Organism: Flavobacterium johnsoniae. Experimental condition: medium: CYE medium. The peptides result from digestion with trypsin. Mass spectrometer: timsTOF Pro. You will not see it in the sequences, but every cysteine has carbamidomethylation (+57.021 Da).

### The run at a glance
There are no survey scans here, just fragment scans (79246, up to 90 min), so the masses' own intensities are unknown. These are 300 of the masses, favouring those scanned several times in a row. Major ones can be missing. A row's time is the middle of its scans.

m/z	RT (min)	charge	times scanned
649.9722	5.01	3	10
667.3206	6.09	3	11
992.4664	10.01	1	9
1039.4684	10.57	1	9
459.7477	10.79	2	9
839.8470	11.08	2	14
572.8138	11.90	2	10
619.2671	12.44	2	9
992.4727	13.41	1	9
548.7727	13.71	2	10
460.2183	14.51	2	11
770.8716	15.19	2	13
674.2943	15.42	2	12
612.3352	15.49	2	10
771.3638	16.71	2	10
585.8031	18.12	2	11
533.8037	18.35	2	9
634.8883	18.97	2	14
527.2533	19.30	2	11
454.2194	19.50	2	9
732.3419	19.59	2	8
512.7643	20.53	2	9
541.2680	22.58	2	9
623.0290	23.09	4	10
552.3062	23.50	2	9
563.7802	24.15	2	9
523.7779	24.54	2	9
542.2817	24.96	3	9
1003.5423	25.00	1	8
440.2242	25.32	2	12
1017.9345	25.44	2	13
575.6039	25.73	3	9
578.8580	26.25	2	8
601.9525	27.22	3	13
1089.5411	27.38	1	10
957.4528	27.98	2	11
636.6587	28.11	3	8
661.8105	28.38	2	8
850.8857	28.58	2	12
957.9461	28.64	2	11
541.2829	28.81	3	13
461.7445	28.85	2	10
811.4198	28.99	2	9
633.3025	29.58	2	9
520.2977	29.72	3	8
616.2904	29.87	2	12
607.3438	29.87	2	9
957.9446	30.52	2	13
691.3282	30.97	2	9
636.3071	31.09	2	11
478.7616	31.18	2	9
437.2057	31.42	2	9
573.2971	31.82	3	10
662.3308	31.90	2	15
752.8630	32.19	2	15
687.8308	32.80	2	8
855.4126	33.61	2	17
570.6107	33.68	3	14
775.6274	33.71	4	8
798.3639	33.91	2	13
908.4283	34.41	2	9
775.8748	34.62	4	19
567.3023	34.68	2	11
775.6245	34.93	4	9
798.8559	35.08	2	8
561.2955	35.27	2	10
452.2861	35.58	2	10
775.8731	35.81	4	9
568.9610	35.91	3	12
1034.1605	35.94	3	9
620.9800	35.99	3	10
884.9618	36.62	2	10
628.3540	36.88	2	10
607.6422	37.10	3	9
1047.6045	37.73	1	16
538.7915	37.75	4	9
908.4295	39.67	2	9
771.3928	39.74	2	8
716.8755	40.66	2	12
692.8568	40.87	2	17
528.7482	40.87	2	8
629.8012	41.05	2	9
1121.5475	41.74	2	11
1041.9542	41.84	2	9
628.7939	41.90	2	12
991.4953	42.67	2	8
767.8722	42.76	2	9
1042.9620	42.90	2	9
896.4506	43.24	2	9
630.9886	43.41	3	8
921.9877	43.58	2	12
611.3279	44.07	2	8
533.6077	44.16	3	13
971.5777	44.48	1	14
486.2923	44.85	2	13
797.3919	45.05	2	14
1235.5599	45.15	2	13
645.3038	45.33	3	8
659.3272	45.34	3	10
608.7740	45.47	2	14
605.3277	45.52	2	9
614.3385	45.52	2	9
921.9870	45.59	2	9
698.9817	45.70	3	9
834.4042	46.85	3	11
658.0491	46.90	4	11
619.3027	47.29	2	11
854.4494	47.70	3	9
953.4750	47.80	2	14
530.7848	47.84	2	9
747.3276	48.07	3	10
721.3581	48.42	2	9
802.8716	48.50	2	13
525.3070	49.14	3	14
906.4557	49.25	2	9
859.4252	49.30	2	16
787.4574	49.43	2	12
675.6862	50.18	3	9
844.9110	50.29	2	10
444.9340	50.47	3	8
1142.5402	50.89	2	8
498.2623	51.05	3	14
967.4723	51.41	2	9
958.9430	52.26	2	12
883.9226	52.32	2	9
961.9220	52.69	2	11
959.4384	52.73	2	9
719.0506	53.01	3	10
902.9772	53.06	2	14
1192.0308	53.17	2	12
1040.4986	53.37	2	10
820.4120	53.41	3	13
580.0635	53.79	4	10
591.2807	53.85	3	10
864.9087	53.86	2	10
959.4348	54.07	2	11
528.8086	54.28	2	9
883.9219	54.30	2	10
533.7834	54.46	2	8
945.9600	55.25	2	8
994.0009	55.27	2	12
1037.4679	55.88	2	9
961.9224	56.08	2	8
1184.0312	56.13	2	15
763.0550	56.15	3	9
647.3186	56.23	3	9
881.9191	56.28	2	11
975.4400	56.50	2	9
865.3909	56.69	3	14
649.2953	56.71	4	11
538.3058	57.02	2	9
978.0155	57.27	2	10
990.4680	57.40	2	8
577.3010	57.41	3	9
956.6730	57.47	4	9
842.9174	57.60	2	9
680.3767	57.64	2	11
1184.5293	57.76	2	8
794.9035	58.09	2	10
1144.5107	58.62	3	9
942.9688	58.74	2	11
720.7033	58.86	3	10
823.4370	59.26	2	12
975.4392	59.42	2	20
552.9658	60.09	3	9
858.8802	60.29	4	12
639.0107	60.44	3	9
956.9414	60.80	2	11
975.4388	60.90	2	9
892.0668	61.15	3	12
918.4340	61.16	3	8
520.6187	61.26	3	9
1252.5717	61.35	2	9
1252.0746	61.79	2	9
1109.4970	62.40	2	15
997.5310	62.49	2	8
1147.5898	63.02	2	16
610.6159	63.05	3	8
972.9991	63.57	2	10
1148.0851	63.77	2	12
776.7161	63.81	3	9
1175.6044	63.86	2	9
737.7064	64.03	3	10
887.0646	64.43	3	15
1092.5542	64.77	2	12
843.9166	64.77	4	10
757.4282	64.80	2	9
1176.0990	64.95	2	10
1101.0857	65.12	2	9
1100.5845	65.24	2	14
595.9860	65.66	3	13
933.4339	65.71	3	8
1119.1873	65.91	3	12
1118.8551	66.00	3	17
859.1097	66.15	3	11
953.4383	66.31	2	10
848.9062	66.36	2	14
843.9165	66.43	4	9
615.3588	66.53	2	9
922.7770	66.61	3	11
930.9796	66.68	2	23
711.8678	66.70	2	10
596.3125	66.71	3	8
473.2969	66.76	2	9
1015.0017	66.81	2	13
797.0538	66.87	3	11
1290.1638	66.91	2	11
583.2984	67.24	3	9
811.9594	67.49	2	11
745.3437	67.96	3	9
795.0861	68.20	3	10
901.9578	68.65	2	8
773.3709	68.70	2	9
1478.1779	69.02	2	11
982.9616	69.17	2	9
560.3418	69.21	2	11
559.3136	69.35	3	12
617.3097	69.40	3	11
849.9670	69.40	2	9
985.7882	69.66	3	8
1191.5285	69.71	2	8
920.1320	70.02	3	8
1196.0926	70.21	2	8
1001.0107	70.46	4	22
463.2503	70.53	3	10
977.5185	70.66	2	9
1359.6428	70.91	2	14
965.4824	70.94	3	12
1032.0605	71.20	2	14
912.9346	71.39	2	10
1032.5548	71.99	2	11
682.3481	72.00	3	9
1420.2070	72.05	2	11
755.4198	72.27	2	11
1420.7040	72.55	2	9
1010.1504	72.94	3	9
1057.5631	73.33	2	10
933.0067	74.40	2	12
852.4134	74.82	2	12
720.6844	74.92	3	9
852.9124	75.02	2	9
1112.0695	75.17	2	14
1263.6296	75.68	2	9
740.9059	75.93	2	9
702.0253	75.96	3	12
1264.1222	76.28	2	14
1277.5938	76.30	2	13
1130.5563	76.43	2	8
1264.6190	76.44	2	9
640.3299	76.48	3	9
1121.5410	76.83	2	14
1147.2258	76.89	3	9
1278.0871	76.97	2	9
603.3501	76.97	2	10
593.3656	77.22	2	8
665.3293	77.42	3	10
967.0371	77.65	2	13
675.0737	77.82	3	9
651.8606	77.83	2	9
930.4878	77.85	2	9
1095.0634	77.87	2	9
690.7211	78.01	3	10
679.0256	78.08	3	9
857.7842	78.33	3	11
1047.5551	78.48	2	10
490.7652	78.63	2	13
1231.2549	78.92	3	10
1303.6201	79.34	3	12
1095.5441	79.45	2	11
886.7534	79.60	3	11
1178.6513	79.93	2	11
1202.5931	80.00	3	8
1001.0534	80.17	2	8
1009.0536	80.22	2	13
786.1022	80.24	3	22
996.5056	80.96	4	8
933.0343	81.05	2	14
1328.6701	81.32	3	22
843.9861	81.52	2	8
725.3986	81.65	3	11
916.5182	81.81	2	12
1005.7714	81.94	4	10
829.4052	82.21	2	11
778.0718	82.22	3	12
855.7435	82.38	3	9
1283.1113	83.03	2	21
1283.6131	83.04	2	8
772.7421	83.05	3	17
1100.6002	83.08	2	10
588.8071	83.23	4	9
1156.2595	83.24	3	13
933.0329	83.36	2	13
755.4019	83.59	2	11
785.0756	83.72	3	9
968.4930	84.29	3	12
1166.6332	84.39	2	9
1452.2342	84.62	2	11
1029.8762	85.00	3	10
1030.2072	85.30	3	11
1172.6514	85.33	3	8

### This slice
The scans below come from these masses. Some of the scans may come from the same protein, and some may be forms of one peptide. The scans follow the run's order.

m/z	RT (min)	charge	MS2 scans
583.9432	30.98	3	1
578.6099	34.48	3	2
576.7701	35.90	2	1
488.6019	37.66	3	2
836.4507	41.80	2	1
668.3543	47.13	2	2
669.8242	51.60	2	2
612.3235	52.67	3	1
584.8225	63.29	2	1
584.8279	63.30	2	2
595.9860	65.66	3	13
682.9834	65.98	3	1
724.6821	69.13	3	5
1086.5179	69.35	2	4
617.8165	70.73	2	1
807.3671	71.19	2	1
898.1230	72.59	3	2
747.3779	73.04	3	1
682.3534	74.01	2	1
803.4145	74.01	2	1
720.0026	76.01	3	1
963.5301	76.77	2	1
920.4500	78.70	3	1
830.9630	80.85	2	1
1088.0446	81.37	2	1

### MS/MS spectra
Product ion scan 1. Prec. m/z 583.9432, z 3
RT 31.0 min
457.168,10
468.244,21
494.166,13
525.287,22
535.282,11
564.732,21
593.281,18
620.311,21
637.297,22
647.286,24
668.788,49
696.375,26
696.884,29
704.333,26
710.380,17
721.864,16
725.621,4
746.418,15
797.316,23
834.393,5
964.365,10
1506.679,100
Interpretation: SGVGISM[Oxidation]YNDKNGYTK
Estimated probability: 0.90
From: Type IX secretion system membrane protein, PorP/SprF family (SAMN05444388_108157, A0A1M5RI41)
Peak assignments:
468.244,y4
668.788,y11(2+)
710.380,y6
1506.679,y13

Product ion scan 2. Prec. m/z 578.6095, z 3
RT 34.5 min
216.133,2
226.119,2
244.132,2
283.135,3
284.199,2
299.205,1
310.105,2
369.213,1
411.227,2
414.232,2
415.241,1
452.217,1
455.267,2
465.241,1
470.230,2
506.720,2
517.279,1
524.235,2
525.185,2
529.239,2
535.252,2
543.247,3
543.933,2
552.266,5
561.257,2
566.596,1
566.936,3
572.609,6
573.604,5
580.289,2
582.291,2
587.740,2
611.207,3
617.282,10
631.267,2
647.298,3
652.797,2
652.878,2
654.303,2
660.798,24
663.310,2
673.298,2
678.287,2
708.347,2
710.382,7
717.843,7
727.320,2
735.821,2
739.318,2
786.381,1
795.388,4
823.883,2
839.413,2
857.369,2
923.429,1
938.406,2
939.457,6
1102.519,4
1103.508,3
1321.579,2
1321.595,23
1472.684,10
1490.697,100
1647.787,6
Relative to scan 1, this peptide measures about 16.00 Da lighter. Shared peaks include scan 1's y6. Moved by the same mass, divided by the ion's charge: scan 1's y11(2+) to 660.798, y13 to 1490.697.
Interpretation: SGVGISMYNDKNGYTK
Estimated probability: 0.99
From: Type IX secretion system membrane protein, PorP/SprF family (SAMN05444388_108157, A0A1M5RI41)
Peak assignments:
216.133,a3
226.119,b3-H2O
244.132,b3
283.135,b4-H2O
411.227,y3
414.232,b5
470.230,y8(2+)
543.247,y9-NH3(2+)
572.609,p-H2O(3+)
582.291,y5
617.282,y10(2+)
660.798,y11(2+)
708.347,y12-H2O(2+)
710.382,y6
786.381,y14-H2O(2+)
795.388,y14(2+)
939.457,y8
1102.519,y9
1472.684,y13-H2O
1490.697,y13

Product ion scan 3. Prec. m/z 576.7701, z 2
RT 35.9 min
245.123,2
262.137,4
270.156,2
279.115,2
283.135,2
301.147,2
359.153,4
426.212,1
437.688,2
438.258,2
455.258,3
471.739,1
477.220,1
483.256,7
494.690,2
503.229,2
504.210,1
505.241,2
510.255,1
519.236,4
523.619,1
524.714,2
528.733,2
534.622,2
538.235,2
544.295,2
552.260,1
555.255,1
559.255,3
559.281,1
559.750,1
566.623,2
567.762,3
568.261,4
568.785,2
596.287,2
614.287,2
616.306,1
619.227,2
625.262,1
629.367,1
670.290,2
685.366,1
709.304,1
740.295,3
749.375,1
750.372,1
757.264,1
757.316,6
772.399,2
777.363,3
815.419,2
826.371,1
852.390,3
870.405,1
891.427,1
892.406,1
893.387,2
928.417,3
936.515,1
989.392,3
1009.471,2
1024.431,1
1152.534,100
Interpretation: S[Dehydrated]GVGISMYNDK
Estimated probability: 0.85
Not ruled out: other (0.15)
From: Type IX secretion system membrane protein, PorP/SprF family (SAMN05444388_108157, A0A1M5RI41)
Peak assignments:
262.137,y2
283.135,b4
359.153,y3-NH3
455.258,a6
483.256,b6
505.241,y9-NH3(2+)
567.762,p-H2O(2+)
568.261,p-NH3(2+)
596.287,b7-H2O
614.287,b7
670.290,y5
740.295,y6-NH3
757.316,y6
777.363,b8
852.390,y7-H2O
870.405,y7
989.392,b10-NH3
1009.471,y9-NH3
1152.534,p

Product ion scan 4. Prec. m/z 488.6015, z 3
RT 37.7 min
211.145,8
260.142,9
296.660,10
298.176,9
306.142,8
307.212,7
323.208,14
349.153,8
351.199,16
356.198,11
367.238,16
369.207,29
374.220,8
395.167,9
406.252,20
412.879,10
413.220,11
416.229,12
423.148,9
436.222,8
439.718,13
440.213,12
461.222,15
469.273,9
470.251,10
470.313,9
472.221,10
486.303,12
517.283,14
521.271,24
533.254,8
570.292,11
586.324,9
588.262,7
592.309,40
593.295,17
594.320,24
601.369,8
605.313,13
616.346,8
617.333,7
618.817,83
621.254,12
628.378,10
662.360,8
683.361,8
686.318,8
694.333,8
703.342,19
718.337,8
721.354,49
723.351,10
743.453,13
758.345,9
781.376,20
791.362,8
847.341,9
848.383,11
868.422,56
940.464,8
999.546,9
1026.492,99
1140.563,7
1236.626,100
Interpretation: VKPISAFEADMKK
Estimated probability: 0.99
From: Basic amino acid/polyamine antiporter, APA family (SAMN05444388_11360, A0A1M5U9L9)
Peak assignments:
211.145,b2-NH3
260.142,MK internal
296.660,y5(2+)
298.176,PIS internal
306.142,SAF internal
307.212,b3-H2O
406.252,y3
412.879,y11(3+)
461.222,y8-H2O(2+)
521.271,y4
570.292,y10(2+)
592.309,y5
618.817,y11(2+)
703.342,y6-H2O
721.354,y6
743.453,b7
868.422,y7
1026.492,y9
1236.626,y11

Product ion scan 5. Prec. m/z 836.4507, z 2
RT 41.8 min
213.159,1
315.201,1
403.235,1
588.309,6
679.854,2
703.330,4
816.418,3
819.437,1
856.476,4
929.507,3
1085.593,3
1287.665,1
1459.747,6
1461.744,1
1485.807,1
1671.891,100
Interpretation: IVTADDKLIDGQVER
Estimated probability: 0.99
From: Trigger factor, N-terminal domain protein (Fjoh_1701, A5FJ86)
Peak assignments:
213.159,b2
403.235,y3
588.309,y5
679.854,y12(2+)
703.330,y6
816.418,y7
856.476,b8
929.507,y8
1287.665,y11
1459.747,y13
1671.891,p

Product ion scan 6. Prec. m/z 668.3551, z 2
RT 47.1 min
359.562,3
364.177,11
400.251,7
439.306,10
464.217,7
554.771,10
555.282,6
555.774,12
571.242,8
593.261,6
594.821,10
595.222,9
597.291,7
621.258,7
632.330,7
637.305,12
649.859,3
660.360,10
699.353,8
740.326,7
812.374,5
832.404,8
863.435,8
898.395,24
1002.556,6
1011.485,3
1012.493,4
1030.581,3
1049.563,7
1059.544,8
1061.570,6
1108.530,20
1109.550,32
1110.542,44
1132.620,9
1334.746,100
Against scan 4, the neutral mass is about 128.09 Da lighter. Shifted by that mass: that scan's y5 to 464.217 (y4 here), y6 to 593.261 (y5 here), y7 to 740.326 (y6 here), y9 to 898.395 (y8 here), y11 to 1108.530 (y10 here).
Interpretation: VKPISAFEADMK
Estimated probability: 0.99
From: Basic amino acid/polyamine antiporter, APA family (SAMN05444388_11360, A0A1M5U9L9)
Peak assignments:
464.217,y4
554.771,y10(2+)
593.261,y5
740.326,y6
898.395,y8
1011.485,y9
1108.530,y10

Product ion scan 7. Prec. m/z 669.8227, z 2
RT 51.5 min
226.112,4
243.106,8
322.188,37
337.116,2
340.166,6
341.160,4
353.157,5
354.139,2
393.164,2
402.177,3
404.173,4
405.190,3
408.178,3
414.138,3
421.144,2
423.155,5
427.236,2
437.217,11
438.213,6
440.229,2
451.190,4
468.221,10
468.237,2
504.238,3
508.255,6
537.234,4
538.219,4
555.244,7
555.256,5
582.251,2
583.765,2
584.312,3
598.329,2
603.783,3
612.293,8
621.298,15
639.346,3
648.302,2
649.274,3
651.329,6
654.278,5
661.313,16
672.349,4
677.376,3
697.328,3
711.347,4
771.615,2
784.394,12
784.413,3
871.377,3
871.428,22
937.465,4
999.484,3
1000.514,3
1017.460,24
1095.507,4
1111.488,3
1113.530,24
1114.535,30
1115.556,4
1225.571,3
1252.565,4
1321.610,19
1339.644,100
Interpretation: PQNQSLYADFR
Estimated probability: 0.99
From: Type IX secretion system membrane protein, PorP/SprF family (SAMN05444388_108157, A0A1M5RI41)
Peak assignments:
243.106,QN internal
322.188,y2
340.166,b3
437.217,y3
451.190,b4-NH3
468.221,b4
508.255,y4
537.234,b5-H2O
538.219,b5-NH3
555.256,b5
612.293,y10-H2O(2+)
621.298,y10(2+)
654.278,y5-NH3
661.313,p-NH3(2+)
784.394,y6
871.428,y7
999.484,y8
1017.460,b9
1095.507,y9-H2O
1113.530,y9
1114.535,y9+i

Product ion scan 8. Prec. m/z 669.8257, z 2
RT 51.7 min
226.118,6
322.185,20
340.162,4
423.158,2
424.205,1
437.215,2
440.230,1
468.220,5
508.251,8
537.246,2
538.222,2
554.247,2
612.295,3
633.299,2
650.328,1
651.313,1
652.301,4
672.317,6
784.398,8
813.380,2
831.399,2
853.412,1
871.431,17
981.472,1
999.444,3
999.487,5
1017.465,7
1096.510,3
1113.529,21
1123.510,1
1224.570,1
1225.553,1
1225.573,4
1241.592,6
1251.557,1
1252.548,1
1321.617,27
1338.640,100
The same precursor as scan 7 and at about the same time. The peaks in common include scan 7's b9, y2, y3, y4, y6, y7, y8 and y9.
Interpretation: PQNQSLYADFR
Estimated probability: 0.99
From: Type IX secretion system membrane protein, PorP/SprF family (SAMN05444388_108157, A0A1M5RI41)
Peak assignments:
226.118,b2
322.185,y2
340.162,b3
437.215,y3
468.220,b4
508.251,y4
537.246,b5-H2O
538.222,b5-NH3
612.295,y10-H2O(2+)
650.328,b6-H2O
651.313,b6-NH3
784.398,y6
831.399,b7
853.412,y7-H2O
871.431,y7
981.472,y8-H2O
999.444,b9-H2O
999.487,y8
1017.465,b9
1096.510,y9-NH3
1113.529,y9
1224.570,y10-NH3
1241.592,y10
1338.640,p

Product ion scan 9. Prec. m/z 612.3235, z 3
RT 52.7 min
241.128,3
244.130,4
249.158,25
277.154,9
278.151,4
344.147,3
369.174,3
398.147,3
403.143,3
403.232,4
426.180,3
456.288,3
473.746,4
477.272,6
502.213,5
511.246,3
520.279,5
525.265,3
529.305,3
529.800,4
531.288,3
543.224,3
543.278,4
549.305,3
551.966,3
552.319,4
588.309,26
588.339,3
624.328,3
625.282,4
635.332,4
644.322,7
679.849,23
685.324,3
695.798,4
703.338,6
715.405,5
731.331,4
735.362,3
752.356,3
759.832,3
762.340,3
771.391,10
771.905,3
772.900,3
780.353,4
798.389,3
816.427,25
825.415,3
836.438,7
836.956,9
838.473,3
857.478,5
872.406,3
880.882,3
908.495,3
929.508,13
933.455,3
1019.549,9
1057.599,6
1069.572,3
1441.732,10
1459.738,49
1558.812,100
Relative to scan 5, the neutral mass is about 163.06 Da heavier. Recurring here: scan 5's y3, y5, y6, y7, y8, y12(2+) and y13. Shifted by that mass: scan 5's b8 to 1019.549 (b9 here).
Interpretation: YIVTADDKLIDGQVER
Estimated probability: 0.99
From: Trigger factor, N-terminal domain protein (Fjoh_1701, A5FJ86)
Peak assignments:
244.130,DK internal
249.158,a2
277.154,b2
403.143,TADD internal
403.232,y3
477.272,b4
529.305,y9(2+)
531.288,y4
588.309,y5
624.328,b11(2+)
635.332,y11-H2O(2+)
644.322,y11(2+)
679.849,y12(2+)
685.324,y6-H2O
703.338,y6
771.391,y14-NH3(2+)
816.427,y7
836.438,y15(2+)
929.508,y8
1019.549,b9
1057.599,y9
1441.732,y13-H2O
1459.738,y13
1558.812,y14

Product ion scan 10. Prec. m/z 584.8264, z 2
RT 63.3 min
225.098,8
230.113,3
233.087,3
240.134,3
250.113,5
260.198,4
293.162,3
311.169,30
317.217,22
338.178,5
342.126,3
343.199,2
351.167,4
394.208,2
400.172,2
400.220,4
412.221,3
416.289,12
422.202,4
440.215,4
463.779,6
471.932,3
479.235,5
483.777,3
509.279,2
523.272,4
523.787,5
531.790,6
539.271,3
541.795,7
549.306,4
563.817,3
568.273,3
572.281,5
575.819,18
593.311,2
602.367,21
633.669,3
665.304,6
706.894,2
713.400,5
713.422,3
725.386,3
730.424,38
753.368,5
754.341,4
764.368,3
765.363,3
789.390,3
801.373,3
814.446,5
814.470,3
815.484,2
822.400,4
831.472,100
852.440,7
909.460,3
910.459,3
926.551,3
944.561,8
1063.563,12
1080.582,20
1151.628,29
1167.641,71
Interpretation: no peptide assigned

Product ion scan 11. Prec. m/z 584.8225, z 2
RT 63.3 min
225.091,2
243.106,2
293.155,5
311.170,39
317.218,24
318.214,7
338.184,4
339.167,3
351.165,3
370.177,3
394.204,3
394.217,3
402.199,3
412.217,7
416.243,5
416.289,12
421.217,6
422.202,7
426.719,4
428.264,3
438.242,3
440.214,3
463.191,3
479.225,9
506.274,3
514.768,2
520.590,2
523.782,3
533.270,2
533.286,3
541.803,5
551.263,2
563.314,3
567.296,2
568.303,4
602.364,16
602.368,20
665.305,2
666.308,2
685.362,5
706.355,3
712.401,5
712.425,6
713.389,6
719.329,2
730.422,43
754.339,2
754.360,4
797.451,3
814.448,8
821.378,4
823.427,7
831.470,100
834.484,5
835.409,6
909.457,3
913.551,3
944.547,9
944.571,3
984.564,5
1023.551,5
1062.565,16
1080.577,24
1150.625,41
Interpretation: no reliable match

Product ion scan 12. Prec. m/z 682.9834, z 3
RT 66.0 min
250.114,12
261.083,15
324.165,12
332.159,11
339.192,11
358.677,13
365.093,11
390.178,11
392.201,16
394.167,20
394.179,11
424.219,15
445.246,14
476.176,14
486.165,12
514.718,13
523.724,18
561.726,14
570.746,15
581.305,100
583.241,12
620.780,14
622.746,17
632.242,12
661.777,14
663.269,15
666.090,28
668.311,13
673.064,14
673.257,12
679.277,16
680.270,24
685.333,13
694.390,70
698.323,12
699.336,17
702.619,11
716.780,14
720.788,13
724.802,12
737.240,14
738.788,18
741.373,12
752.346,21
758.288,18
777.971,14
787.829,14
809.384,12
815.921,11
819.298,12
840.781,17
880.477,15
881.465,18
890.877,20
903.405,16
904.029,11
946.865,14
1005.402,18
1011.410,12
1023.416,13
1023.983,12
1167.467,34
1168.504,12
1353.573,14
Interpretation: YNRYEDYYWIGVSYR
Estimated probability: 0.60
Not ruled out: other (0.40)
From: Type IX secretion system membrane protein, PorP/SprF family (SAMN05444388_108157, A0A1M5RI41), if the peptide is right
Peak assignments:
250.114,a2
261.083,b2-NH3
581.305,y5
694.390,y6
880.477,y7
1167.467,b8
1353.573,b9

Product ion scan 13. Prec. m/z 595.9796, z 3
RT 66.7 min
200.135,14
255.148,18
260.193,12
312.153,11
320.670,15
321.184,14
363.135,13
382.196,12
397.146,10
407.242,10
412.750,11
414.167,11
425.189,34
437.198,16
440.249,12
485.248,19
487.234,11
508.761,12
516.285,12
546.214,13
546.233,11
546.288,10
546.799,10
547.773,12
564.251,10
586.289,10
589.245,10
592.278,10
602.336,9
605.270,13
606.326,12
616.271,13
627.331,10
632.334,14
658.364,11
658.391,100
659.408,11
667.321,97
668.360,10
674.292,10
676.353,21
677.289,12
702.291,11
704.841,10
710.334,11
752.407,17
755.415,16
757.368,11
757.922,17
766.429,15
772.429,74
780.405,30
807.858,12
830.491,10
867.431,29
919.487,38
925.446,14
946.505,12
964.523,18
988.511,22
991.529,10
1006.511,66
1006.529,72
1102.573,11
Interpretation: NKNFYISFNANNVLK
Estimated probability: 0.45
Not ruled out: NKNFYLSFNANNVLK (0.45)
From: Type IX secretion system membrane protein, PorP/SprF family (SAMN05444388_108157, A0A1M5RI41)
Peak assignments, assuming the first:
260.193,y2
321.184,y6-NH3(2+)
382.196,b6-NH3(2+)
487.234,b4-NH3
658.391,y6
667.321,b5
752.407,a6
755.415,y7-NH3
772.429,y7
780.405,b6
867.431,b7
919.487,y8
988.511,y9-H2O
1006.529,y9
1102.573,y10-NH3

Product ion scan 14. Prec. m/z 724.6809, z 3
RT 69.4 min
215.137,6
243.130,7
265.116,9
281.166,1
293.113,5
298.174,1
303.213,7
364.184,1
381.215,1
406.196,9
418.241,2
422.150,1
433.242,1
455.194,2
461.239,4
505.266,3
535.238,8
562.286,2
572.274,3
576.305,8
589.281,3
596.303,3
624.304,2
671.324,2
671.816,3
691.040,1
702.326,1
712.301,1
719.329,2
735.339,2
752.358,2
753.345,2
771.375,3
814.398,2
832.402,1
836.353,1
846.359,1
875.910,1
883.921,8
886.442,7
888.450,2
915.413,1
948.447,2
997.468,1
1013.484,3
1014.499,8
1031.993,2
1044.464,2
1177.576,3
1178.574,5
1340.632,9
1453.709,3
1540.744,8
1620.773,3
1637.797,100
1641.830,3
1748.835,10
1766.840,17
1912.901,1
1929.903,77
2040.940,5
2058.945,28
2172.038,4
Interpretation: IEYEPSIYYQYFASDKR
Estimated probability: 0.99
From: Type IX secretion system membrane protein, PorP/SprF family (SAMN05444388_108157, A0A1M5RI41)
Peak assignments:
215.137,a2
243.130,b2
265.116,EY-CO internal
293.113,EY internal
298.174,PSI internal
303.213,y2
364.184,SIY internal
406.196,b3
418.241,y3
455.194,YYQ internal
461.239,PSIY internal
505.266,y4
535.238,b4
576.305,y5
589.281,y9(2+)
624.304,PSIYY internal
719.329,b6
752.358,PSIYYQ internal
814.398,b7-H2O
832.402,b7
883.921,y14(2+)
886.442,y7
997.468,y8-NH3
1014.499,y8
1177.576,y9
1340.632,y10
1453.709,y11
1540.744,y12
1620.773,y13-NH3
1637.797,y13
1748.835,y14-H2O
1766.840,y14
1929.903,y15
2040.940,y16-H2O
2058.945,y16
2172.038,p

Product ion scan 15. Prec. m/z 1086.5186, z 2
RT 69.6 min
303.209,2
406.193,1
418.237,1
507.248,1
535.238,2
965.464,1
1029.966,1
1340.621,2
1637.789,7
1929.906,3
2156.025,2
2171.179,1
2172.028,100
Same neutral mass as scan 14, in a different charge state and at about the same time. The peaks in common include scan 14's b3, b4, y2, y3, y10, y13 and y15.
Interpretation: IEYEPSIYYQYFASDKR
Estimated probability: 0.90
From: Type IX secretion system membrane protein, PorP/SprF family (SAMN05444388_108157, A0A1M5RI41)
Peak assignments:
303.209,y2
406.193,b3
418.237,y3
535.238,b4
965.464,y15(2+)
1029.966,y16(2+)
1340.621,y10
1637.789,y13
1929.906,y15
2172.028,p

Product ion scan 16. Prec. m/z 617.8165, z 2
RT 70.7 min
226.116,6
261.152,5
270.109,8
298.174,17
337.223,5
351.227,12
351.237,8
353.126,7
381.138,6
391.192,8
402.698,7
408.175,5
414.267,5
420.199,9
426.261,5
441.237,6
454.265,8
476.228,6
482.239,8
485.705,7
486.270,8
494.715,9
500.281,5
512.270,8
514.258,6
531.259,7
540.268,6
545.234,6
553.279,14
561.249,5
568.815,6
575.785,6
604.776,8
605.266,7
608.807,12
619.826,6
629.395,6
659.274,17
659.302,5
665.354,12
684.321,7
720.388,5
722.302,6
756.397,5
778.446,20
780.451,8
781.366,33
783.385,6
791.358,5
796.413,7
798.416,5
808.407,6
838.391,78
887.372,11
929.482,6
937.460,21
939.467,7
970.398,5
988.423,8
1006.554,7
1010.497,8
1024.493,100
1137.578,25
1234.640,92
Interpretation: PLSVGPMAGFMK
Estimated probability: 0.99
From: Type IX secretion system membrane protein, PorP/SprF family (SAMN05444388_108157, A0A1M5RI41)
Peak assignments:
298.174,b3
391.192,y7(2+)
454.265,b5
482.239,y4
553.279,y5
608.807,p-H2O(2+)
684.321,y6
781.366,y7
838.391,y8
937.460,y9
939.467,b10-H2O
1024.493,y10
1137.578,y11

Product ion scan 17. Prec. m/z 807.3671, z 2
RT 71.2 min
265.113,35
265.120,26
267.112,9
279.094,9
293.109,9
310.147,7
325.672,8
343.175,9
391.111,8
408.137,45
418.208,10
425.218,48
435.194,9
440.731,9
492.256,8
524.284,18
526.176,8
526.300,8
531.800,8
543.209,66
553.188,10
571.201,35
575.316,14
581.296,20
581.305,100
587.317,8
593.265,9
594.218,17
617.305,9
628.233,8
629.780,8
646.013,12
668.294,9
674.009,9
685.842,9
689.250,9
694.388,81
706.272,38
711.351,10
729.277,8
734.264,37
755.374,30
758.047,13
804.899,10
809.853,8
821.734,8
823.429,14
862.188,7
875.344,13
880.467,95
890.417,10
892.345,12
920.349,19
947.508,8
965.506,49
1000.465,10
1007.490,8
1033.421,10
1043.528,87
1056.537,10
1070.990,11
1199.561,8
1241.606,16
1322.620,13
Interpretation: YEDYYWIGVSYR
Estimated probability: 0.99
From: Type IX secretion system membrane protein, PorP/SprF family (SAMN05444388_108157, A0A1M5RI41)
Peak assignments:
265.120,a2
293.109,b2
408.137,b3
425.218,y3
440.731,y7(2+)
524.284,y4
543.209,a4
553.188,b4-H2O
571.201,b4
581.305,y5
694.388,y6
706.272,a5
734.264,b5
880.467,y7
892.345,a6
920.349,b6
1033.421,b7
1043.528,y8

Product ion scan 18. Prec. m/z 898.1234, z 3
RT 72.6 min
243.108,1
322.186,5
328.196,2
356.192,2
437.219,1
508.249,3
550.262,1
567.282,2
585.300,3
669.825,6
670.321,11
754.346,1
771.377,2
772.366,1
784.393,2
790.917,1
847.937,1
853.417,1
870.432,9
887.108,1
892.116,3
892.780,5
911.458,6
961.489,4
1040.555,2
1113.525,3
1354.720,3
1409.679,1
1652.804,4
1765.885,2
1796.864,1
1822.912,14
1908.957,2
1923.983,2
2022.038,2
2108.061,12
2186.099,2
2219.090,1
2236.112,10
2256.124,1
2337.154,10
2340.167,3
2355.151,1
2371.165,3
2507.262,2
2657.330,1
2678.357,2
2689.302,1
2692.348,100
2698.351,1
Relative to scan 8, the neutral mass is about 1353.71 Da heavier. Recurring here: scan 8's y2, y3, y4, y6 and y9. Moved by the same mass: that scan's b9 to 2371.165 (b22 here).
Interpretation: ANGLTQWVGIKDAPQNQSLYADFR
Estimated probability: 0.99
From: Type IX secretion system membrane protein, PorP/SprF family (SAMN05444388_108157, A0A1M5RI41)
Peak assignments:
243.108,b3
322.186,y2
328.196,a4
356.192,b4
437.219,y3
508.249,y4
567.282,b6-H2O
585.300,b6
669.825,y11(2+)
754.346,b7-NH3
771.377,b7
784.393,y6
853.417,b8-NH3
892.116,p-H2O(3+)
911.458,b17(2+)
961.489,y17(2+)
1040.555,b10
1113.525,y9
1354.720,b13
1409.679,y12
1652.804,y14
1765.885,y15
1822.912,y16
1908.957,b18
2022.038,b19
2108.061,y18
2219.090,y19-NH3
2236.112,y19
2256.124,b21
2337.154,y20
2371.165,b22
2507.262,y22
2692.348,p

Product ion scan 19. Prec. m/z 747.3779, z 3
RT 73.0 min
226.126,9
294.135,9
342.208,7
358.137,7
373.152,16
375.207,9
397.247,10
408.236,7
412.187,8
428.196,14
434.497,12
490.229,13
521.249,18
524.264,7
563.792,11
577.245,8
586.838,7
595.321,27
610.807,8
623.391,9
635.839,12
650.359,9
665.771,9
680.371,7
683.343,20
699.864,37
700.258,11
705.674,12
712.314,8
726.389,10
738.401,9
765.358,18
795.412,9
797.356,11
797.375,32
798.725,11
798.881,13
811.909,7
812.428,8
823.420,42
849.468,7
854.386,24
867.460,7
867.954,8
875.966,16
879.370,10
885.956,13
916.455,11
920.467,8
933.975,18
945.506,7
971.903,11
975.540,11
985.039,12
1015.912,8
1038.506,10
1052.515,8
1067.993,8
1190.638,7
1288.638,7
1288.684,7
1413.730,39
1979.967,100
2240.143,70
Interpretation: FLNDQFPKPLSVGPM[Oxidation]AGFMK
Estimated probability: 0.55
Not ruled out: FLNDQFPKPLSVGPMAGFM[Oxidation]K (0.35)
From: Type IX secretion system membrane protein, PorP/SprF family (SAMN05444388_108157, A0A1M5RI41)
Peak assignments, assuming the first:
358.137,NDQ internal
375.207,b3
397.247,PLSV internal
490.229,b4
635.839,b11-NH3(2+)
738.401,y14(2+)
765.358,b6
797.375,y7
854.386,y8
875.966,y16(2+)
1038.506,b19-H2O(2+)
1979.967,y18
2240.143,p

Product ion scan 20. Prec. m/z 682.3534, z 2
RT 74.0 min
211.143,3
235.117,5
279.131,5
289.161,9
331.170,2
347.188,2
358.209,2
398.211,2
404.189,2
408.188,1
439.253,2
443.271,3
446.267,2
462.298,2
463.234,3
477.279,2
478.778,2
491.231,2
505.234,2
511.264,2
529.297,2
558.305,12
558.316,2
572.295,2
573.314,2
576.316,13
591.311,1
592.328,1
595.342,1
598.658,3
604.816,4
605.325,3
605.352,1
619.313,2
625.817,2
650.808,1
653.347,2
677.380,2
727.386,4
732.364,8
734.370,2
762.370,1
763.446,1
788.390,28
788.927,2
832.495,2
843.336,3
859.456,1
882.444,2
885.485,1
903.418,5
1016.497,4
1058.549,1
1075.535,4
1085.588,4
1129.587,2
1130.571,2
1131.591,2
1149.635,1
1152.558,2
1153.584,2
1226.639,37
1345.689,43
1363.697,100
Interpretation: HPILDPSVTDNR
Estimated probability: 0.99
From: Type IX secretion system membrane protein, PorP/SprF family (SAMN05444388_108157, A0A1M5RI41)
Peak assignments:
235.117,b2
289.161,y2
404.189,y3
439.253,PILD internal
443.271,b4-H2O
505.234,y4
558.305,b5-H2O
576.316,b5
604.816,y11-H2O(2+)
788.390,y7
859.456,b8
903.418,y8
1016.497,y9
1075.535,b10
1129.587,y10
1226.639,y11
1363.697,p

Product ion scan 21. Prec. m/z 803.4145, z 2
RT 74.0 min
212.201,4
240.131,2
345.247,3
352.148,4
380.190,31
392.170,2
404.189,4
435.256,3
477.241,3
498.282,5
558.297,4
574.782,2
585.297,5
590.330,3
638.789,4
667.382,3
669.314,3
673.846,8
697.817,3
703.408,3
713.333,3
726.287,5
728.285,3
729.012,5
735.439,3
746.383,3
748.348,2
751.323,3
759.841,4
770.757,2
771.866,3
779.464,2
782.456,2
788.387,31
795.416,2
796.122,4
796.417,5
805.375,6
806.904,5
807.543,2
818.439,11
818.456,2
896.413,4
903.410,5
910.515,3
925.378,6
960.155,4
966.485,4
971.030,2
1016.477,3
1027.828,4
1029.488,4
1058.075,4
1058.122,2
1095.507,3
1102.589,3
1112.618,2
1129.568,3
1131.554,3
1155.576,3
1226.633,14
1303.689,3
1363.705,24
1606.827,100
Against scan 20, the neutral mass is about 242.12 Da heavier. The peaks in common include that scan's y3, y7, y8, y10 and y11. Moved by the same mass: scan 20's b2 to 477.241 (b4 here), b5 to 818.439 (b7 here).
Interpretation: IEHPILDPSVTDNR
Estimated probability: 0.99
From: Type IX secretion system membrane protein, PorP/SprF family (SAMN05444388_108157, A0A1M5RI41)
Peak assignments:
380.190,b3
404.189,y3
477.241,b4
590.330,b5
673.846,y12-NH3(2+)
703.408,b6
788.387,y7
818.439,b7
903.410,y8
1129.568,y10
1226.633,y11
1363.705,y12

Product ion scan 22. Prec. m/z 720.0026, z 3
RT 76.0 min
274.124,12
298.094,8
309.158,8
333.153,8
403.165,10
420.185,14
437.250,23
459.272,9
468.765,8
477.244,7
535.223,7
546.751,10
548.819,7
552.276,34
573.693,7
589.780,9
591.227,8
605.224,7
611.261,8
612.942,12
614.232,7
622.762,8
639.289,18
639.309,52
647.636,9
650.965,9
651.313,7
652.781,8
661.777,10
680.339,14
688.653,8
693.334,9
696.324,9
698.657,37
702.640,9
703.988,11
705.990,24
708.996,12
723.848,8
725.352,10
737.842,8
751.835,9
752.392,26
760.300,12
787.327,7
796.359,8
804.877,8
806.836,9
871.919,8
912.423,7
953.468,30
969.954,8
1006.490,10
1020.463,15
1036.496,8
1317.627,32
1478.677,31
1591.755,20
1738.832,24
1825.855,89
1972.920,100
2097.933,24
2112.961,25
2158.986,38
Interpretation: ANFSFICHDLSNLSDYVR
Estimated probability: 0.99
From: Threonylcarbamoyl-AMP synthase (BKM63_17730, A0A1J7BPT0)
Peak assignments:
274.124,IC internal
298.094,CH internal
333.153,b3
403.165,b4-NH3
420.185,b4
437.250,y3
552.276,y4
639.309,y5
651.313,y11-NH3(2+)
680.339,b6
696.324,y17(3+)
751.835,b13-NH3(2+)
752.392,y6
953.468,y8
1478.677,y12
1591.755,y13
1738.832,y14
1825.855,y15
1972.920,y16

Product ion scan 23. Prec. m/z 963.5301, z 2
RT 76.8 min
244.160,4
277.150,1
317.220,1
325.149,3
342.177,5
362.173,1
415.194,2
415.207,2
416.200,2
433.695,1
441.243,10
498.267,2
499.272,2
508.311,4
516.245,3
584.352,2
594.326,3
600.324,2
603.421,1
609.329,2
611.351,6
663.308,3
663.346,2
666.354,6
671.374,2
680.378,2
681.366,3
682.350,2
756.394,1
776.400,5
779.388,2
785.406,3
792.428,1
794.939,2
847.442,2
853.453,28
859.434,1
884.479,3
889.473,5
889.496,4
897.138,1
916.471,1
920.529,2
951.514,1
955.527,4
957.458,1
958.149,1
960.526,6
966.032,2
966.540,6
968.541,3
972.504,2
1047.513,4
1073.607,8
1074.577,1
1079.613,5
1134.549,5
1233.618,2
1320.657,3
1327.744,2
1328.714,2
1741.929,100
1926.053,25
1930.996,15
Interpretation: ALPGPYTFILPGNNNLPK
Estimated probability: 0.90
From: Threonylcarbamoyl-AMP synthase (BKM63_17730, A0A1J7BPT0)
Peak assignments:
342.177,NNL internal
362.173,PYT internal
516.245,PGPYT internal
682.350,b7-H2O
756.394,y7
847.442,b8
853.453,y8
960.526,b9
966.540,y9
1073.607,b10
1079.613,y10
1327.744,y12
1741.929,y16
1926.053,p

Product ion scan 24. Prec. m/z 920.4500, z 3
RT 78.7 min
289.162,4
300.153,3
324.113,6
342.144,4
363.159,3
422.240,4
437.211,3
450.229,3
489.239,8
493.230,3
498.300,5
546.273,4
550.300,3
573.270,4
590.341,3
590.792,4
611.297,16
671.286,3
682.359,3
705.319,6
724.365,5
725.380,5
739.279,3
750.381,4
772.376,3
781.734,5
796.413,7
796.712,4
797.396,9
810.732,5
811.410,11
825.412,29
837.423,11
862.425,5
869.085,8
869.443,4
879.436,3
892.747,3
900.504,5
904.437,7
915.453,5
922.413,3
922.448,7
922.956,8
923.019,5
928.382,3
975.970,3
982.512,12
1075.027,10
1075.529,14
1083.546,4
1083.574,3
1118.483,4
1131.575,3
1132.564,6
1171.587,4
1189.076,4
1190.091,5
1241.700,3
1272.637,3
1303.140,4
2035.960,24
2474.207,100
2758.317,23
Interpretation: GVEPDLLSNYQVYTGMIFKDAENR
Estimated probability: 0.99
From: Type IX secretion system membrane protein, PorP/SprF family (SAMN05444388_108157, A0A1M5RI41)
Peak assignments:
289.162,y2
489.239,y4
590.792,y10(2+)
611.297,b6
772.376,y13(2+)
811.410,b8
879.436,y7
1075.027,y18(2+)
1075.529,y18(2+)+i
1131.575,y19(2+)
1171.587,b21(2+)
1189.076,y20(2+)
2035.960,y17
2474.207,y21

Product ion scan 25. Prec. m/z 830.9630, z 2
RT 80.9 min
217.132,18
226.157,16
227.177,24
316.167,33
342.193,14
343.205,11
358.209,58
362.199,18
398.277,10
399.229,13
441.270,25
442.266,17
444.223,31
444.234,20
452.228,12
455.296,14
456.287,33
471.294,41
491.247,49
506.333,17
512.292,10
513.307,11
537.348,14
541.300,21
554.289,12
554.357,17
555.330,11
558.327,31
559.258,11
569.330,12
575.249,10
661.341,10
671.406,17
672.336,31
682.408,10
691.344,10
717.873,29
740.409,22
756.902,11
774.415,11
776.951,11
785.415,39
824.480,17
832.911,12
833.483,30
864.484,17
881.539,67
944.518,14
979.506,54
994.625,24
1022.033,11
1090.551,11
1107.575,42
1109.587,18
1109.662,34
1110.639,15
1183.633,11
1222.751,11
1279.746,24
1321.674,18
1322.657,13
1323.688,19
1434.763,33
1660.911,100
Interpretation: LLLDVQDFLIENTK
Estimated probability: 0.99
From: Trigger factor, N-terminal domain protein (Fjoh_1701, A5FJ86)
Peak assignments:
227.177,b2
362.199,y3
441.270,LLDV internal
491.247,y4
554.289,y9(2+)
554.357,b5
661.341,y11(2+)
682.408,b6
717.873,y12(2+)
774.415,y13(2+)
864.484,y7
944.518,b8
979.506,y8
1090.551,y9-NH3
1107.575,y9
1321.674,y11
1434.763,y12
1660.911,p

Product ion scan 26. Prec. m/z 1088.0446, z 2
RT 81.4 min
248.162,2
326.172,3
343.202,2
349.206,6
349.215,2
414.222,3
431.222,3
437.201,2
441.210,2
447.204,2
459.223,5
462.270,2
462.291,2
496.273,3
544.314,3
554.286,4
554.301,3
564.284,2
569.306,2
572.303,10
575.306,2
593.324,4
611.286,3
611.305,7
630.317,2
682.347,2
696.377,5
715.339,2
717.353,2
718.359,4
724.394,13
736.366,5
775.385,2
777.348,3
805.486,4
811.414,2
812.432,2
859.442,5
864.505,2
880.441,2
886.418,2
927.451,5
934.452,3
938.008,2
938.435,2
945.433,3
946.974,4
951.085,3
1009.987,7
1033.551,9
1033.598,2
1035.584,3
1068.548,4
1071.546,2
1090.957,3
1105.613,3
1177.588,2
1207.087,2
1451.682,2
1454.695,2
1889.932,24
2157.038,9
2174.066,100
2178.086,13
Against scan 24, this peptide measures about 584.25 Da lighter. Recurring here: scan 24's b6 and b8. Shifted by that mass: scan 24's y17 to 1451.682 (y12 here), y21 to 1889.932 (y16 here).
Interpretation: GVEPDLLSN[Deamidated]YQVYTGMIFK
Estimated probability: 0.50
Not ruled out: GVEPDLLSNYQ[Deamidated]VYTGMIFK (0.20); other (0.30)
From: Type IX secretion system membrane protein, PorP/SprF family (SAMN05444388_108157, A0A1M5RI41), if the peptide is right
Peak assignments, assuming the first:
326.172,VEP internal
611.305,b6
696.377,y6
717.353,y12-H2O(2+)
724.394,b7
811.414,b8
859.442,y7
1009.987,y17(2+)
1068.548,y9-H2O
1451.682,y12
1889.932,y16

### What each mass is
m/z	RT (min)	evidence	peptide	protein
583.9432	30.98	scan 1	SGVGISM[Oxidation]YNDKNGYTK	Type IX secretion system membrane protein, PorP/SprF family (A0A1M5RI41)
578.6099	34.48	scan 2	SGVGISMYNDKNGYTK	Type IX secretion system membrane protein, PorP/SprF family (A0A1M5RI41)
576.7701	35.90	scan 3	S[Dehydrated]GVGISMYNDK	Type IX secretion system membrane protein, PorP/SprF family (A0A1M5RI41)
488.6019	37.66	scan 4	VKPISAFEADMKK	Basic amino acid/polyamine antiporter, APA family (A0A1M5U9L9)
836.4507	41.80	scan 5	IVTADDKLIDGQVER	Trigger factor, N-terminal domain protein (A5FJ86)
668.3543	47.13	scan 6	VKPISAFEADMK	Basic amino acid/polyamine antiporter, APA family (A0A1M5U9L9)
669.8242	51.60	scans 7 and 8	PQNQSLYADFR	Type IX secretion system membrane protein, PorP/SprF family (A0A1M5RI41)
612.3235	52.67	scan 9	YIVTADDKLIDGQVER	Trigger factor, N-terminal domain protein (A5FJ86)
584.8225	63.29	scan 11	not assigned	-
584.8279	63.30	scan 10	not assigned	-
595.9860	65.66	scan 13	NKNFYISFNANNVLK (I or L uncertain)	Type IX secretion system membrane protein, PorP/SprF family (A0A1M5RI41)
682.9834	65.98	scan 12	YNRYEDYYWIGVSYR (uncertain)	Type IX secretion system membrane protein, PorP/SprF family (A0A1M5RI41), if the peptide is right
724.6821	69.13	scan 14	IEYEPSIYYQYFASDKR	Type IX secretion system membrane protein, PorP/SprF family (A0A1M5RI41)
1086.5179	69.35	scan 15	IEYEPSIYYQYFASDKR	Type IX secretion system membrane protein, PorP/SprF family (A0A1M5RI41)
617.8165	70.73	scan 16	PLSVGPMAGFMK	Type IX secretion system membrane protein, PorP/SprF family (A0A1M5RI41)
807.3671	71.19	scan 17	YEDYYWIGVSYR	Type IX secretion system membrane protein, PorP/SprF family (A0A1M5RI41)
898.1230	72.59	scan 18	ANGLTQWVGIKDAPQNQSLYADFR	Type IX secretion system membrane protein, PorP/SprF family (A0A1M5RI41)
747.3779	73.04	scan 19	FLNDQFPKPLSVGPM[Oxidation]AGFMK (site uncertain)	Type IX secretion system membrane protein, PorP/SprF family (A0A1M5RI41)
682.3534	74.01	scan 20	HPILDPSVTDNR	Type IX secretion system membrane protein, PorP/SprF family (A0A1M5RI41)
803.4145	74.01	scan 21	IEHPILDPSVTDNR	Type IX secretion system membrane protein, PorP/SprF family (A0A1M5RI41)
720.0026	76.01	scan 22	ANFSFICHDLSNLSDYVR	Threonylcarbamoyl-AMP synthase (A0A1J7BPT0)
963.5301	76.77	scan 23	ALPGPYTFILPGNNNLPK	Threonylcarbamoyl-AMP synthase (A0A1J7BPT0)
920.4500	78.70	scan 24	GVEPDLLSNYQVYTGMIFKDAENR	Type IX secretion system membrane protein, PorP/SprF family (A0A1M5RI41)
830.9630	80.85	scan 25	LLLDVQDFLIENTK	Trigger factor, N-terminal domain protein (A5FJ86)
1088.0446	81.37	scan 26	GVEPDLLSN[Deamidated]YQVYTGMIFK (uncertain)	Type IX secretion system membrane protein, PorP/SprF family (A0A1M5RI41), if the peptide is right

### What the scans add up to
- Scans 1, 2, 3, 7, 8, 13, 14, 15, 16, 17, 18, 19, 20, 21 and 24: 12 peptides of Type IX secretion system membrane protein, PorP/SprF family (SAMN05444388_108157, A0A1M5RI41). These scans cover residues 80-103, 108-123, 167-180, 195-209, 217-240, 242-258 and 273-304 of its 352 residues. Scans 12 and 26 may belong here too.
- Scans 4 and 6: 2 peptides of Basic amino acid/polyamine antiporter, APA family (SAMN05444388_11360, A0A1M5U9L9). These scans cover residues 6-18 of its 489 residues.
- Scans 5, 9 and 25: 3 peptides of Trigger factor, N-terminal domain protein (Fjoh_1701, A5FJ86). These scans cover residues 130-145 and 291-304 of its 440 residues.
- Scans 22 and 23: 2 peptides of Threonylcarbamoyl-AMP synthase (BKM63_17730, A0A1J7BPT0). These scans cover residues 64-81 and 94-111 of its 206 residues.